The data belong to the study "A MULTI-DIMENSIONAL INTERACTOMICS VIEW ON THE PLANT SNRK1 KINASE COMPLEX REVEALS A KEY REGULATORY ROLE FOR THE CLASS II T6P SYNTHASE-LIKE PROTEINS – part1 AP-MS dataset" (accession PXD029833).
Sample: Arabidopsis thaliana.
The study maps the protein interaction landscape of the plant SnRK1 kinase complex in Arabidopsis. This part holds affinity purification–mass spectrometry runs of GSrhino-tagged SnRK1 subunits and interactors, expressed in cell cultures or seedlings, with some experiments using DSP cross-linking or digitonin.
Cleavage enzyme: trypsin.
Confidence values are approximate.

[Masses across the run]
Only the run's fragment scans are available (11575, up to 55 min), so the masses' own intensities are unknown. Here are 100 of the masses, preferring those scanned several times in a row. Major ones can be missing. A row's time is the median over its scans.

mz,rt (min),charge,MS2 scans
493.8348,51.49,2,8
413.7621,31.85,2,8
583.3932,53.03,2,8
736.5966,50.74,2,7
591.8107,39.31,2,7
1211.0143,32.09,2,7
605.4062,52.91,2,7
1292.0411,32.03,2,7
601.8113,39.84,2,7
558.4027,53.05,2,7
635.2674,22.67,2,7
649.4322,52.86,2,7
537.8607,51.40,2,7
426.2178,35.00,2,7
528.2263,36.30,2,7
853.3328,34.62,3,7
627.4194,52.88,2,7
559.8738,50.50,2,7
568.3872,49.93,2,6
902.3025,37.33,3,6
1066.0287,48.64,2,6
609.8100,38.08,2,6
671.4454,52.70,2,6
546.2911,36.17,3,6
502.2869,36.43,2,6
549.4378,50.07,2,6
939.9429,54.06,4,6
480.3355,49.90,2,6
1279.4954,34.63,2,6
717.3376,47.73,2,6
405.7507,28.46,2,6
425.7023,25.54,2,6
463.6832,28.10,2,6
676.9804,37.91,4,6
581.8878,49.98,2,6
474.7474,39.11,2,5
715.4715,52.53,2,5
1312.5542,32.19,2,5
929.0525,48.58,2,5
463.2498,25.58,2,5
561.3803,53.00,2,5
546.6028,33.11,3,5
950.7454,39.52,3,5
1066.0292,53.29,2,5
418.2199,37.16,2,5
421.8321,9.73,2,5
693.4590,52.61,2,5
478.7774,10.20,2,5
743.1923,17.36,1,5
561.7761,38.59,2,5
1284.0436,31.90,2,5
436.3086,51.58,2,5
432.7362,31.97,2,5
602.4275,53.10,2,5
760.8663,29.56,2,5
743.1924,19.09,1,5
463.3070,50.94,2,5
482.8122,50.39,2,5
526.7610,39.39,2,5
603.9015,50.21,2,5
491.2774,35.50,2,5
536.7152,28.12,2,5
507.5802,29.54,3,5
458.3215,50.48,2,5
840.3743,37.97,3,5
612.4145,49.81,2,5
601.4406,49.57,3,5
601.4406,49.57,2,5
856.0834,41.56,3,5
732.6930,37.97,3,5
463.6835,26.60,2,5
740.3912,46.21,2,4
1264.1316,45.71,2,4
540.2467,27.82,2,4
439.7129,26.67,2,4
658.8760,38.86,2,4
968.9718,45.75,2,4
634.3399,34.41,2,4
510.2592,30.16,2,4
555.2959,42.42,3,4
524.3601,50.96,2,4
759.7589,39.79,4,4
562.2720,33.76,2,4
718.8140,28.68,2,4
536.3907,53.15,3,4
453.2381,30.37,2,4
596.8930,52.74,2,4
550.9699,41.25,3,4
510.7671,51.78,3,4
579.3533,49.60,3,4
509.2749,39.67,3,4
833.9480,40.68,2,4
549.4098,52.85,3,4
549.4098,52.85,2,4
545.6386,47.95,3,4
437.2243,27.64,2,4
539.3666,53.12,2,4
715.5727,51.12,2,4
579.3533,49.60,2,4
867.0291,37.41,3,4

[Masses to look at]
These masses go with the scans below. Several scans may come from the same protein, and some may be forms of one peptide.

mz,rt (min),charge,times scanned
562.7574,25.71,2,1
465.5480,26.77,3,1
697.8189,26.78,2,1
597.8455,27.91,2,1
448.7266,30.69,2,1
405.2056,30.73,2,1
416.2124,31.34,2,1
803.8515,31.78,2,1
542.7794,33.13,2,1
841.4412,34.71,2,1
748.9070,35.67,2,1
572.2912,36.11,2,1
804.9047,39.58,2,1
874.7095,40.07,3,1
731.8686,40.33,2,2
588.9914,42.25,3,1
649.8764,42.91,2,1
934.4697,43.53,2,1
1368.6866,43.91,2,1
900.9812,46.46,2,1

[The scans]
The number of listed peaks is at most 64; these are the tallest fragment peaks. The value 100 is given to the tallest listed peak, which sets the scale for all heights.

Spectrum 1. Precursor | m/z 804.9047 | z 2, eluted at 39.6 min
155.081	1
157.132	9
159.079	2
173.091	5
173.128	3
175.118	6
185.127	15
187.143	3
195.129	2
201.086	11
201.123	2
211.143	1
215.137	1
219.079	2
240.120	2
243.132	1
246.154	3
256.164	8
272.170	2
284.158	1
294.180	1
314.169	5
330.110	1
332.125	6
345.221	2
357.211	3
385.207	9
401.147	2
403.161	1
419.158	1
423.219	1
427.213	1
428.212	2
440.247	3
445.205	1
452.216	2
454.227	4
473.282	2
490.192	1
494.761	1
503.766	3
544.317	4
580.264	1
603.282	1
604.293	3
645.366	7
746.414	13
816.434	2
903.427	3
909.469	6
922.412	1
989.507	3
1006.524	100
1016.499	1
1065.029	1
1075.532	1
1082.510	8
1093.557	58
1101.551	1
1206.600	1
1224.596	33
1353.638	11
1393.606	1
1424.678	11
Ranking: {"ALAEMSPYTTAQVAR": 0.99}
Source protein: hypothetical protein (AT9943_LOCUS2421, A0A7G2DTN6)
Interpreted peaks: y9 1006.524, y10 1093.557, y11 1224.596, b2 185.127, y7 746.414, y12 1353.638, int(AE) 201.086, y13 1424.678, a2 157.132, b4 385.207, b3 256.164, y6 645.366, y1 175.118, y8 909.469, int(AEM) 332.125, int(LAE) 314.169, int(TA) 173.091, y5 544.317, a4 357.211, y11-NH3(2+) 604.293, y9-NH3 989.507, y2 246.154, y9(2+) 503.766, y4 473.282, int(MS) 219.079, y3 345.221, b6 603.282, int(TA-H2O) 155.081, int(AEMS) 419.158, y9-H2O(2+) 494.761

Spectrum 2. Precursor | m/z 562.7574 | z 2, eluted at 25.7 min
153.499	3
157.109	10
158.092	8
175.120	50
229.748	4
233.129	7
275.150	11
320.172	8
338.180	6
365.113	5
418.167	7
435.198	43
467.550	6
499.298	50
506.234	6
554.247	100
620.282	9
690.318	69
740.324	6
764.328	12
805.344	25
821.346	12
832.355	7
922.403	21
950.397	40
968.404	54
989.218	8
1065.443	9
Ranking: {"RYDANSGGER": 0.99}
Source protein: 26S proteasome regulatory subunit 4 homolog B (RPT2B, Q9SL67)
Interpreted peaks: precursor-NH3(2+) 554.247, y7 690.318, y9 968.404, y1 175.120, b3 435.198, b9 950.397, y8 805.344, a9 922.403, b8 821.346, b7 764.328, y1-H2O 157.109, b5 620.282, y1-NH3 158.092, b2 320.172, b3-NH3 418.167, b4 506.234

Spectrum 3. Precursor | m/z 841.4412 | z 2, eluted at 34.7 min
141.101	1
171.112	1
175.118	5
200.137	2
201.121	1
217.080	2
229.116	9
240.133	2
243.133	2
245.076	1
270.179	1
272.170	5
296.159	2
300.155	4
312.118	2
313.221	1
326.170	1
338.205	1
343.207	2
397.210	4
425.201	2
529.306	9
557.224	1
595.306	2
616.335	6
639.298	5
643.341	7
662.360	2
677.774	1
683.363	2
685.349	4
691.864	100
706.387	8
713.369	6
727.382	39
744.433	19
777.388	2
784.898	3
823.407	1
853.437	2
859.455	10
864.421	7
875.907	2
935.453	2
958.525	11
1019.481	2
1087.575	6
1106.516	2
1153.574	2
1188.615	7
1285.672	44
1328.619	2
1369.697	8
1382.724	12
Ranking: {"LDAPPTEVDKSPGSIR": 0.99}
Source protein: Serine-threonine kinase receptor-associated protein (At1g52730, Q9SSS7)
Interpreted peaks: y13(2+) 691.864, y12 1285.672, y14(2+) 727.382, y7 744.433, y13 1382.724, y9 958.525, y8 859.455, b2 229.116, y5 529.306, y12(2+) 643.341, y11 1188.615, y10 1087.575, y6 616.335, int(PPTEVD) 639.298, y1 175.118, b4 397.210, b3 300.155, y15(2+) 784.898, b6 595.306, int(PPT) 296.159, int(PPTE) 425.201, b11 1153.574, b8 823.407, a2 201.121

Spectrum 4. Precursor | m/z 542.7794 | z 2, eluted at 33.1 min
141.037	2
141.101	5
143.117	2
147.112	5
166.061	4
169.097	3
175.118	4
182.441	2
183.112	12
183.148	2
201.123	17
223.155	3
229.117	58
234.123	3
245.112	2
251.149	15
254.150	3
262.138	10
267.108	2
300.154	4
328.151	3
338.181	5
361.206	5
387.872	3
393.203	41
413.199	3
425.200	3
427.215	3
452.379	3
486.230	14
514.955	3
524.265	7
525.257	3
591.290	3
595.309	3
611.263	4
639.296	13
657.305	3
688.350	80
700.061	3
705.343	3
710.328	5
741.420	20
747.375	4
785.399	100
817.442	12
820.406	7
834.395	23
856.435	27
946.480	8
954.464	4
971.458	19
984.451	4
Relative to scan 3, this peptide measures about 597.32 Da lighter. Recurring here: scan 3's b2, b3 and b6. Moved by the same mass: that scan's y7 to 147.112 (y1 here), y8 to 262.138 (y2 here), y9 to 361.206 (y3 here), y11 to 591.290 (y5 here), y12 to 688.350 (y6 here).
Ranking: {"LDAPPTEVDK": 0.99}
Source protein: Serine-threonine kinase receptor-associated protein (At1g52730, Q9SSS7)
Interpreted peaks: y7 785.399, y6 688.350, b2 229.117, y7(2+) 393.203, y8 856.435, y9 971.458, a2 201.123, y9(2+) 486.230, int(PPTEVD) 639.296, y2 262.138, int(PPTEV) 524.265, y1 147.112, y3 361.206, int(AP-CO) 141.101, b3 300.154, int(PPTE) 425.200, b6 595.309, int(PTEV) 427.215, y5 591.290, int(PTE) 328.151, int(AP) 169.097, y2-NH3 245.112

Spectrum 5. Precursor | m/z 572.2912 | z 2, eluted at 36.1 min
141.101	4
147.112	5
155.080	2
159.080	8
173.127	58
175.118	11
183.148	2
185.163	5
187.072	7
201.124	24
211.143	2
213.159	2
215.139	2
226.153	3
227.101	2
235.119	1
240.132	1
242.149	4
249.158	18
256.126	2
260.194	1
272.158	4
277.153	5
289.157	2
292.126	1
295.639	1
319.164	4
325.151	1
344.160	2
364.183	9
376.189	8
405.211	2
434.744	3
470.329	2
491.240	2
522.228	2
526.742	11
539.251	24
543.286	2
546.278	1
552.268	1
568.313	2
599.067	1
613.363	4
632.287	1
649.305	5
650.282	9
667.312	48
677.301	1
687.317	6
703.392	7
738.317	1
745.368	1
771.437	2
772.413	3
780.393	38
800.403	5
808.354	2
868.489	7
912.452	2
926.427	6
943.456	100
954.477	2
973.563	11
Ranking: {"TVYLQYSNR": 0.50, "TVYIQYSNR": 0.50}
Source protein: Polypyrimidine tract-binding protein homolog 2 (At5g53180, Q9FGL9) (or a close relative)
Interpreted peaks for the leading candidate: y7 943.456, a2 173.127, y5 667.312, y6 780.393, y4 539.251, b2 201.124, int(YL-CO) 249.158, y1 175.118, b3 364.183, y5-NH3 650.282, y3 376.189, y7-NH3 926.427, y5-H2O 649.305, int(YL) 277.153, int(LQ) 242.149, int(YLQ) 405.211, y2 289.157, y4-NH3 522.228, int(QY) 292.126, y5-H2O(2+) 325.151

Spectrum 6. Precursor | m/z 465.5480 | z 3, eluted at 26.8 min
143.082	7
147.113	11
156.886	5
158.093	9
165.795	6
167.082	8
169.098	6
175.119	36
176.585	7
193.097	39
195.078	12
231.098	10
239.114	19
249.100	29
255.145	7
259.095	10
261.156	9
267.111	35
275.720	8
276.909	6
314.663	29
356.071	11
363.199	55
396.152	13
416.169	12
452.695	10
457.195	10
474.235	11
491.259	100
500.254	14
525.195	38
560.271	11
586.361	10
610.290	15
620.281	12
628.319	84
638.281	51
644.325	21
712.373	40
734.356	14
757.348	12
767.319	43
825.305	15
Ranking: {"HEEELEHQTSR": 0.99}
Source protein: Tetratricopeptide repeat (TPR)-like superfamily protein (At5g20190, F4K464)
Interpreted peaks: y4 491.259, y5 628.319, y3 363.199, b5 638.281, b6 767.319, b4 525.195, y1 175.119, b2 267.111, b2-H2O 249.100, y5(2+) 314.663, a2 239.114, b3 396.152, y10-H2O(2+) 620.281, y4-NH3 474.235, int(EE-CO) 231.098, int(EE) 259.095, b7(2+) 452.695, y1-NH3 158.093

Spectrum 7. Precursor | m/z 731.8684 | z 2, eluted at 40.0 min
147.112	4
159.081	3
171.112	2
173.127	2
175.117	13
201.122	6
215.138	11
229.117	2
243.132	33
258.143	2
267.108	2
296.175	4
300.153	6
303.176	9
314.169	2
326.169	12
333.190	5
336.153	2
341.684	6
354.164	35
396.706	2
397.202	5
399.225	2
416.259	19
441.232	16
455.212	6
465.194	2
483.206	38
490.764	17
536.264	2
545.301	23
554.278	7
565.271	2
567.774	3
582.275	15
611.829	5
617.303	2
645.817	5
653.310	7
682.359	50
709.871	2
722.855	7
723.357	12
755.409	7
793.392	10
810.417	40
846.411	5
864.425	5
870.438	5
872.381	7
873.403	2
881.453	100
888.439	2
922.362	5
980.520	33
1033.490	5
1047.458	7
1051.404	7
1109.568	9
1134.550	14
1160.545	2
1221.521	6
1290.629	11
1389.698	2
Ranking: {"(pyro)-QELEVAQHELQR": 0.99}
Source protein: Protein FLX-like 1 (FLXL1, Q93V84)
Interpreted peaks: y7 881.453, y5 682.359, y6 810.417, b4 483.206, b3 354.164, y8 980.520, int(EL) 243.132, y4 545.301, y3 416.259, y8(2+) 490.764, y7(2+) 441.232, b5 582.275, y1 175.117, precursor-NH3(2+) 723.357, a3 326.169, int(EL-CO) 215.138, y6-NH3 793.392, y9 1109.568, y2 303.176, precursor-H2O(2+) 722.855, b9 1047.458, a5 554.278, b6 653.310, int(EVA) 300.153, int(EV-CO) 201.122, a4 455.212, y7-NH3 864.425, y10(2+) 611.829, y6-NH3(2+) 397.202, int(EV) 229.117, b4-H2O 465.194, int(HE) 267.108, y6-H2O(2+) 396.706, b10 1160.545, b3-H2O 336.153, int(VA) 171.112

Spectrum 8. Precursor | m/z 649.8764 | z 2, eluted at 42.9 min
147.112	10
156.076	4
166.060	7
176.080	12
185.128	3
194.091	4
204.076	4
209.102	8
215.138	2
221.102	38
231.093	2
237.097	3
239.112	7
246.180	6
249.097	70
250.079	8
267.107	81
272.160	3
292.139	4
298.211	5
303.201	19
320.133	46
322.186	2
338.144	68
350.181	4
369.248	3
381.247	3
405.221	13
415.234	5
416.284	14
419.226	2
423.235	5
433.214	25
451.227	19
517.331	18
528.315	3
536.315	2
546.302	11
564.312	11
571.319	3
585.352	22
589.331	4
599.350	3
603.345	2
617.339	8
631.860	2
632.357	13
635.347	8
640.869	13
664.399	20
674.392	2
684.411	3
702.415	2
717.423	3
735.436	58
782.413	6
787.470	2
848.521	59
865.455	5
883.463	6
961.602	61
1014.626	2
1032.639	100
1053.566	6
Ranking: {"EHALLAFTLGVK": 0.99}
Source protein: Elongation factor 1-alpha 1 (A1, P0DH99)
Interpreted peaks: y10 1032.639, b2 267.107, b2-H2O 249.097, b3 338.144, y9 961.602, y8 848.521, y7 735.436, b3-H2O 320.133, b4-H2O 433.214, y11(2+) 585.352, y6 664.399, y3 303.201, b4 451.227, y5 517.331, y4 416.284, precursor-H2O(2+) 640.869, b5-H2O 546.302, b5 564.312, y1 147.112, b6-H2O 617.339, b6 635.347, int(HA) 209.102, a2 239.112, b10 1053.566, y2 246.180, b8 883.463, b7 782.413, int(ALL) 298.211, a4 423.235, b8-H2O 865.455, int(ALLA) 369.248, int(TLG) 272.160, y7-H2O 717.423, int(AL) 185.128, a5 536.315, int(HAL) 322.186, y10-H2O 1014.626, int(TL) 215.138, int(FTLG) 419.226

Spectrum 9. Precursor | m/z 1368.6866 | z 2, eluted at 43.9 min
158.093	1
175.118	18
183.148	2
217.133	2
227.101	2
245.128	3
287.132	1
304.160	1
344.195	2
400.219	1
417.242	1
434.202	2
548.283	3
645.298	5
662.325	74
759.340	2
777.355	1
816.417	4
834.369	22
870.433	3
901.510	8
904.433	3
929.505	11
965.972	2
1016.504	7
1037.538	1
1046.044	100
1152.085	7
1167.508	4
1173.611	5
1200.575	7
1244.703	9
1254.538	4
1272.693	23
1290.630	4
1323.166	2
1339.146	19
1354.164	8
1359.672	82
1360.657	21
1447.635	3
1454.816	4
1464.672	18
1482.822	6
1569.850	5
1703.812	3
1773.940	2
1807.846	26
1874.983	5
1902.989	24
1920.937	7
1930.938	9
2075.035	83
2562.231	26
Ranking: {"VGYNPDK(me3)IPFVPISGFEGDNMIER": 0.90}
Source protein: Elongation factor 1-alpha 1 (A1, P0DH99)
Interpreted peaks: y18(2+) 1046.044, b19 2075.035, precursor-H2O(2+) 1359.672, y5 662.325, y16 1807.846, b23 2562.231, b17 1902.989, b11 1272.693, y7 834.369, y13 1464.672, y1 175.118, b8 929.505, a11 1244.703, a8 901.510, y20(2+) 1152.085, y21-NH3(2+) 1200.575, y17 1920.937, b13 1482.822, b14 1569.850, y5-NH3 645.298, a17 1874.983, b10 1173.611, y11 1254.538, y22(2+) 1290.630, b7 816.417, y10 1167.508, y4 548.283, int(PF) 245.128, y13-NH3 1447.635, y16(2+) 904.433, y6-H2O 759.340, int(PFV) 344.195, b16 1773.940, int(PF-CO) 217.133, b4 434.202, y18-NH3(2+) 1037.538, y6 777.355, y3 417.242, y2-NH3 287.132, y3-NH3 400.219, y1-NH3 158.093, y2 304.160

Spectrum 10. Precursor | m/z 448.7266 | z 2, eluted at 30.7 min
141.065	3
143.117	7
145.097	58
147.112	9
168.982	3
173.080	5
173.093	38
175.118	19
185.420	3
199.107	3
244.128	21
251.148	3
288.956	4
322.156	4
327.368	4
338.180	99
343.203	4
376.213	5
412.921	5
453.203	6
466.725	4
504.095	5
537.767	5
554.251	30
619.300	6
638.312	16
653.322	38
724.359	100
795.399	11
Ranking: {"TAAVTDYR": 0.95}
Source protein: 26S proteasome regulatory subunit S10B homolog B (RPT4B, Q9MAK9)
Interpreted peaks: y6 724.359, y2 338.180, a2 145.097, y5 653.322, b2 173.093, y4 554.251, b3 244.128, y1 175.118, y7 795.399, y3 453.203, b4 343.203

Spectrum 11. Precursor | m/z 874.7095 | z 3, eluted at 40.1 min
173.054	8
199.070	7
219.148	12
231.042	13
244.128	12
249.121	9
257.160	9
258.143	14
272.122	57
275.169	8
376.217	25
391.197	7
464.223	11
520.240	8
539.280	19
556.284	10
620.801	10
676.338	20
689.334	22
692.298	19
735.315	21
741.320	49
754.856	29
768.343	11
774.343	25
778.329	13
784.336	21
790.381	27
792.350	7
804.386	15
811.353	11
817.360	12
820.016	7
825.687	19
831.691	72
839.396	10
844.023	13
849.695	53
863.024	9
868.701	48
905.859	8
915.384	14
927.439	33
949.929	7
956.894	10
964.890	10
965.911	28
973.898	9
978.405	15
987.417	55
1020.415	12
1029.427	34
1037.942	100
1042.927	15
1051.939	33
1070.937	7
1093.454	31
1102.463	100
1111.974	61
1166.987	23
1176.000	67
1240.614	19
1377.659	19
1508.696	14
Ranking: unassigned

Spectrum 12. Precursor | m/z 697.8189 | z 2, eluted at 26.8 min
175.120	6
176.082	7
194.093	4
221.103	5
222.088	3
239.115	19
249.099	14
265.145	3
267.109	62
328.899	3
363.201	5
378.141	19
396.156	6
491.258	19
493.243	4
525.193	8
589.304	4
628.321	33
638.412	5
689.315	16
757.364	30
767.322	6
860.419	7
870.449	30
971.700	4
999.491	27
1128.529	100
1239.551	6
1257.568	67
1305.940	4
Same neutral mass as scan 6, in a different charge state and at about the same time. The peaks in common include that scan's b2, b3, b4, b6, y1, y3, y4 and y5.
Ranking: {"HEEELEHQTSR": 0.99}
Source protein: Tetratricopeptide repeat (TPR)-like superfamily protein (At5g20190, F4K464)
Interpreted peaks: y9 1128.529, y10 1257.568, b2 267.109, y5 628.321, y6 757.364, y7 870.449, y8 999.491, y4 491.258, b3-H2O 378.141, a2 239.115, precursor-NH3(2+) 689.315, b2-H2O 249.099, b4 525.193, b6 767.322, b3 396.156, y10-H2O 1239.551, y1 175.120, y3 363.201

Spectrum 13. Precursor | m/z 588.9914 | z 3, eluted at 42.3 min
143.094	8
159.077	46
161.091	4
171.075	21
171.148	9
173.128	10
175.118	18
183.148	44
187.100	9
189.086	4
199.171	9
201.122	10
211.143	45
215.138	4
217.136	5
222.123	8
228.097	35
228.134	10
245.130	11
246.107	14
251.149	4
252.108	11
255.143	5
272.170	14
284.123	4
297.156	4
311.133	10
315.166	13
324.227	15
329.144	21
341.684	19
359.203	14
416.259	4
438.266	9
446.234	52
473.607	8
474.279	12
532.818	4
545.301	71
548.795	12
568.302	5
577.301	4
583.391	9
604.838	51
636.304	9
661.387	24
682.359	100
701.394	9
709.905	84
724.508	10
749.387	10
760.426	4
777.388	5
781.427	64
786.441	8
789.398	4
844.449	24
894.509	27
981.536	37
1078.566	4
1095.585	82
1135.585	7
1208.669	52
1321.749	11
Ranking: {"SASTPLLNSLVHVSSPR": 0.99}
Source protein: Tetratricopeptide repeat (TPR)-like superfamily protein (At5g20190, F4K464)
Interpreted peaks: y6 682.359, y13(2+) 709.905, y10 1095.585, y5 545.301, y7 781.427, y11 1208.669, y4 446.234, y11(2+) 604.838, b2 159.077, int(PL) 211.143, int(PL-CO) 183.148, y9 981.536, b3-H2O 228.097, y8 894.509, int(ST-H2O) 171.075, b4-H2O 329.144, y6(2+) 341.684, y1 175.118, int(PLL) 324.227, y2 272.170, b3 246.107, y3 359.203, int(LNS) 315.166, y12 1321.749, int(SL) 201.122, int(LN) 228.134, int(SL-CO) 173.128, int(PLLN) 438.266, y13-NH3(2+) 701.394, y2-NH3 255.143, int(LNS-H2O) 297.156, y10-NH3 1078.566, int(ST) 189.086, y14(2+) 760.426, int(ST-CO) 161.091

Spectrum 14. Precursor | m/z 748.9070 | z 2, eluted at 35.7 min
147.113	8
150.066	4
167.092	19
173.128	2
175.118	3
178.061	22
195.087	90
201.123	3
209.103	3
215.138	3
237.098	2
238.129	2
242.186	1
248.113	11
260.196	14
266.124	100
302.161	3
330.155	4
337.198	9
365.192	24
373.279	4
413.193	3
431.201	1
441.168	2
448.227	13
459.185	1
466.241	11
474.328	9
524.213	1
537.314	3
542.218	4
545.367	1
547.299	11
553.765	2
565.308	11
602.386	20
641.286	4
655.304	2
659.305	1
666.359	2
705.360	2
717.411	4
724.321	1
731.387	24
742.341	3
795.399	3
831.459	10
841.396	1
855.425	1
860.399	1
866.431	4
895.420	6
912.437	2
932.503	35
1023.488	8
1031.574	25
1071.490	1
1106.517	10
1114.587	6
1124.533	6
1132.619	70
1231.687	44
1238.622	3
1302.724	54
Ranking: {"GHAVTVTNDGATILK": 0.99}
Source protein: T-complex protein 1 subunit beta (CCT2, Q940P8)
Interpreted peaks: b3 266.124, b2 195.087, y11 1132.619, y13 1302.724, y12 1231.687, y9 932.503, y10 1031.574, b4 365.192, y6 602.386, a2 167.092, y2 260.196, b5-H2O 448.227, b6-H2O 547.299, b5 466.241, b3-H2O 248.113, b6 565.308, y8 831.459, b12-H2O 1106.517, y4 474.328, a4 337.198, y1 147.113, b11 1023.488, b9 895.420, b12 1124.533, y3 373.279, y7 717.411, int(HA) 209.103, int(VT) 201.123, int(TI) 215.138, a6 537.314, int(VT-CO) 173.128, a3 238.129, b7 666.359, b12-H2O(2+) 553.765, y5 545.367, y2-H2O 242.186

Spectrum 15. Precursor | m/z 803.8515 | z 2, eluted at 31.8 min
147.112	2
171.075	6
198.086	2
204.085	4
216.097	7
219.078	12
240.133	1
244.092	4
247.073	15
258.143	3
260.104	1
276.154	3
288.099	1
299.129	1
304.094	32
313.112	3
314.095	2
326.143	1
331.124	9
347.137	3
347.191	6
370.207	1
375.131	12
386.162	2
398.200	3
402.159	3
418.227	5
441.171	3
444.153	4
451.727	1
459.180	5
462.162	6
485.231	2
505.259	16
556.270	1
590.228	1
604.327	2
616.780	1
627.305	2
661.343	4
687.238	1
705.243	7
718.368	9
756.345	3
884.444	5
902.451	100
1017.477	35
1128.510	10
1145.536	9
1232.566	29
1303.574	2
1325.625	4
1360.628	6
Ranking: {"DMGASQDPSGGVSAAEK": 0.99}
Source protein: Polyadenylate-binding protein 1 (PABN1, Q93VI4)
Interpreted peaks: y10 902.451, y11 1017.477, b3 304.094, y13 1232.566, y5 505.259, b2 247.073, b4 375.131, a2 219.078, y12-NH3 1128.510, int(SQD) 331.124, y12 1145.536, y8 718.368, int(SQ) 216.097, b7 705.243, b5 462.162, y15 1360.628, y3 347.191, y4 418.227, y10-H2O 884.444, y7 661.343, int(QD) 244.092, b5-H2O 444.153, y2 276.154, int(SQD-H2O) 313.112, y2-H2O 258.143, int(PSGGV) 398.200, a4 347.137, int(ASQD) 402.159, y1 147.112, y6 604.327, int(SQ-H2O) 198.086, int(PSGGVS) 485.231, b7-H2O 687.238, y10(2+) 451.727, int(MGA) 260.104

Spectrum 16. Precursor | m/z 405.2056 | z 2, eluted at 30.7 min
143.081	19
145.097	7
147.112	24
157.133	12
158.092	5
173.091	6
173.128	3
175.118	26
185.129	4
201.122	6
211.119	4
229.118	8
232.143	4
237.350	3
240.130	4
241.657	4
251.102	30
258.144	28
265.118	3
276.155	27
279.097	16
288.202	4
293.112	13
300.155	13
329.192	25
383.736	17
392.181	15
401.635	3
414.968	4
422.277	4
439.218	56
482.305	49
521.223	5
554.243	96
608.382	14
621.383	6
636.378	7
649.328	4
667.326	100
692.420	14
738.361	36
Ranking: {"AAIDYEK": 0.99}
Source protein: Protein FLX-like 1 (FLXL1, Q93V84)
Interpreted peaks: y5 667.326, y4 554.243, y3 439.218, y6 738.361, int(DY-CO) 251.102, y2-H2O 258.144, y2 276.155, y1 147.112, b2 143.081, int(DY) 279.097, int(IDY) 392.181, int(YE) 293.112, int(AID) 300.155, int(AI-CO) 157.133, int(ID) 229.118, int(ID-CO) 201.122, int(IDYE) 521.223, int(AI) 185.129, int(YE-CO) 265.118

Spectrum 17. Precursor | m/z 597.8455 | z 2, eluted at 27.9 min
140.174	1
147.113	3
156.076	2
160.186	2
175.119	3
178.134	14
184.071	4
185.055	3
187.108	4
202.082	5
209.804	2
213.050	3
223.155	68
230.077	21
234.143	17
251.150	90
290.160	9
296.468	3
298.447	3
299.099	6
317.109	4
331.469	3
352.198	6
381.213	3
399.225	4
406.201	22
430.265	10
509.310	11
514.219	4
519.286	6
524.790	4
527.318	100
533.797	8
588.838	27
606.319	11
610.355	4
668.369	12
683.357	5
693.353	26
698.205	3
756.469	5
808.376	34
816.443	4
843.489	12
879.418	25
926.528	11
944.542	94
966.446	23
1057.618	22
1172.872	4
Ranking: {"HLTSTKPPVSK": 0.99}
Source protein: Tetratricopeptide repeat (TPR)-like superfamily protein (At5g20190, F4K464)
Interpreted peaks: y5 527.318, y9 944.542, b2 251.150, a2 223.155, precursor-H2O(2+) 588.838, y10 1057.618, y2 234.143, y8 843.489, b6 668.369, y5-H2O 509.310, y9-H2O 926.528, y4 430.265, b3 352.198, y7 756.469, b10(2+) 524.790, int(VS) 187.108, y1 147.113, int(PPVS) 381.213
Apparently also in the isolation window: NDSADSSIGSSR (2+, m/z 598.26): y1 175.119, b2 230.077, b3 317.109, y4 406.201, y5 519.286, y6 606.319, y7 693.353, y8 808.376, y9 879.418, y10 966.446

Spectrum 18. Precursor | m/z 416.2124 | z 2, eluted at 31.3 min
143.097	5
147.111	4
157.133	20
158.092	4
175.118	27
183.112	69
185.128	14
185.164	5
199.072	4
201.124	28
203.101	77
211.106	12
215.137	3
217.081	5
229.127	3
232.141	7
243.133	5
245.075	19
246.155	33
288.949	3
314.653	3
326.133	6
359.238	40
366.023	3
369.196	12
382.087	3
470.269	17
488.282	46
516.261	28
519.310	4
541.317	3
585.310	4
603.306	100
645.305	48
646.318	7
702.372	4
Ranking: {"EVDELAR": 0.99}
Source protein: T-complex protein 1 subunit beta (CCT2, Q940P8)
Interpreted peaks: y5 603.306, y4 488.282, y3 359.238, y2 246.155, a2 201.124, y1 175.118, int(LA-CO) 157.133, int(DE) 245.075, y4-H2O 470.269, int(LA) 185.128, b2-H2O 211.106, b3-H2O 326.133, int(EL) 243.133, int(DE-CO) 217.081, y6 702.372, y1-NH3 158.092, y2-NH3 229.127, int(EL-CO) 215.137

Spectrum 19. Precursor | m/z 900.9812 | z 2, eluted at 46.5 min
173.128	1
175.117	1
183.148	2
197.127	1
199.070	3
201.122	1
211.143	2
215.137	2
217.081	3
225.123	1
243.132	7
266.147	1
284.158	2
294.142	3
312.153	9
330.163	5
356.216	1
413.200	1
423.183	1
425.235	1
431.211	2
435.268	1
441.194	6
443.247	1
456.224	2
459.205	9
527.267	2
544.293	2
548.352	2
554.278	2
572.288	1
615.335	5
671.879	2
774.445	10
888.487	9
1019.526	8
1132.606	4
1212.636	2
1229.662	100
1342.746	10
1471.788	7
Ranking: {"ESIELPLMNPELFLR": 0.99}
Source protein: 26S proteasome regulatory subunit S10B homolog B (RPT4B, Q9MAK9) (or a close relative)
Interpreted peaks: y10 1229.662, y11 1342.746, y6 774.445, b3-H2O 312.153, b4 459.205, y7 888.487, y8 1019.526, y12 1471.788, int(IE) 243.132, b4-H2O 441.194, b3 330.163, y10(2+) 615.335, y9 1132.606, b2-H2O 199.070, b2 217.081, y10-NH3 1212.636, y4 548.352, int(LP) 211.143, a5 544.293, int(LP-CO) 183.148, int(PLMN) 456.224, int(IE-CO) 215.137, b5-H2O 554.278, a4 431.211, y11(2+) 671.879, b5 572.288, y3 435.268, int(SI-CO) 173.128, int(SI) 201.122, int(IEL) 356.216, int(IE-H2O) 225.123, y1 175.117, int(SIEL) 443.247

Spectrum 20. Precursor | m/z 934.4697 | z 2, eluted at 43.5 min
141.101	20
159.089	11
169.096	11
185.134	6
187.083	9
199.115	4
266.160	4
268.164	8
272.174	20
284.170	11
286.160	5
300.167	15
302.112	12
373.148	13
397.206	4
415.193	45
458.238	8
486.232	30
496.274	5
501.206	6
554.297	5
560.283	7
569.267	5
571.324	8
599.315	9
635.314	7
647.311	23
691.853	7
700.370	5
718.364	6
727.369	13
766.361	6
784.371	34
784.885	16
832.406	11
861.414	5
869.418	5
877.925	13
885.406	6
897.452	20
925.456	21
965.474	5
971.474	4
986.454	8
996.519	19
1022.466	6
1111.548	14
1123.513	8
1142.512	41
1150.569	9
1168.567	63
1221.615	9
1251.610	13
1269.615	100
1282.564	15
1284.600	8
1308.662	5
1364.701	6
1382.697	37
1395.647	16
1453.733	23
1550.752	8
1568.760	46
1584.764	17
Ranking: {"LWDALTGDVLHSFEHK": 0.99}
Source protein: Serine-threonine kinase receptor-associated protein (At1g52730, Q9SSS7)
Interpreted peaks: y11 1269.615, y10 1168.567, y14 1568.760, b3 415.193, y12 1382.697, y6 784.371, b4 486.232, y13 1453.733, y5 647.311, precursor-H2O(2+) 925.456, a2 272.174, y7 897.452, y8 996.519, b14 1584.764, y14(2+) 784.885, b2 300.167, y9 1111.548, y15(2+) 877.925, y11-H2O 1251.610, y13(2+) 727.369, int(WDA) 373.148, int(WD) 302.112, y2 284.170, imm(W) 159.089, b5 599.315, b11 1221.615, y14-H2O 1550.752, a5 571.324, a4 458.238, y11(2+) 635.314, y12(2+) 691.853, y4 560.283, y6-H2O 766.361, y12-H2O 1364.701, y13-H2O(2+) 718.364, int(HSFE) 501.206, b15(2+) 861.414, b12 1308.662, b6 700.370, y15-NH3(2+) 869.418, y2-H2O 266.160, b9 971.474

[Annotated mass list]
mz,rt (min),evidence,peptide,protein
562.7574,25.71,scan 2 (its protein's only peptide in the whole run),RYDANSGGER,RPT2B (rests on one peptide)
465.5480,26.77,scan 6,HEEELEHQTSR,Tetratricopeptide repeat (TPR)-like superfamily protein (F4K464)
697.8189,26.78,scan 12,HEEELEHQTSR,Tetratricopeptide repeat (TPR)-like superfamily protein (F4K464)
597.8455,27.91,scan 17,HLTSTKPPVSK,Tetratricopeptide repeat (TPR)-like superfamily protein (F4K464)
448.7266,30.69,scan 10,TAAVTDYR,RPT4B
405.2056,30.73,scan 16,AAIDYEK,FLXL1
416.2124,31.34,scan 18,EVDELAR,CCT2
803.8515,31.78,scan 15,DMGASQDPSGGVSAAEK,PABN1
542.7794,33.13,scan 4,LDAPPTEVDK,Serine-threonine kinase receptor-associated protein (Q9SSS7)
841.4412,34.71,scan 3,LDAPPTEVDKSPGSIR,Serine-threonine kinase receptor-associated protein (Q9SSS7)
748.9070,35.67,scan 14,GHAVTVTNDGATILK,CCT2
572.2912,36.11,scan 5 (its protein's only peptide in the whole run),TVYLQYSNR (I or L uncertain),At5g53180 (or a close relative) (rests on one peptide)
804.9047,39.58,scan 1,ALAEMSPYTTAQVAR,hypothetical protein (A0A7G2DTN6)
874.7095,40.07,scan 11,unknown,-
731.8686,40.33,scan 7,(pyro)-QELEVAQHELQR,FLXL1
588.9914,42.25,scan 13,SASTPLLNSLVHVSSPR,Tetratricopeptide repeat (TPR)-like superfamily protein (F4K464)
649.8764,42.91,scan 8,EHALLAFTLGVK,A1
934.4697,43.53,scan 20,LWDALTGDVLHSFEHK,Serine-threonine kinase receptor-associated protein (Q9SSS7)
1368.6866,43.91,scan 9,VGYNPDK(me3)IPFVPISGFEGDNMIER,A1
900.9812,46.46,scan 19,ESIELPLMNPELFLR,RPT4B (or a close relative)

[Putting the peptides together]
- Scans 3, 4 and 20: 3 peptides of Serine-threonine kinase receptor-associated protein (At1g52730, Q9SSS7). These scans cover residues 87-102 and 134-149 of its 343 residues.
- Scans 6, 12, 13 and 17: 3 peptides of Tetratricopeptide repeat (TPR)-like superfamily protein (At5g20190, F4K464). These scans cover residues 5-21, 77-87 and 266-276 of its 290 residues.
- Scans 7 and 16: 2 peptides of Protein FLX-like 1 (FLXL1, Q93V84). These scans cover residues 100-111 and 208-214 of its 331 residues.
- Scans 8 and 9: 2 peptides of Elongation factor 1-alpha 1 (A1, P0DH99). These scans cover residues 135-146 and 181-204 of its 449 residues.
- Scans 10 and 19: 2 peptides of 26S proteasome regulatory subunit S10B homolog B (RPT4B, Q9MAK9). These scans cover residues 12-19 and 153-167 of its 399 residues. 1 of the peptides could also come from a close relative.
- Scans 14 and 18: 2 peptides of T-complex protein 1 subunit beta (CCT2, Q940P8). These scans cover residues 53-67 and 415-421 of its 527 residues.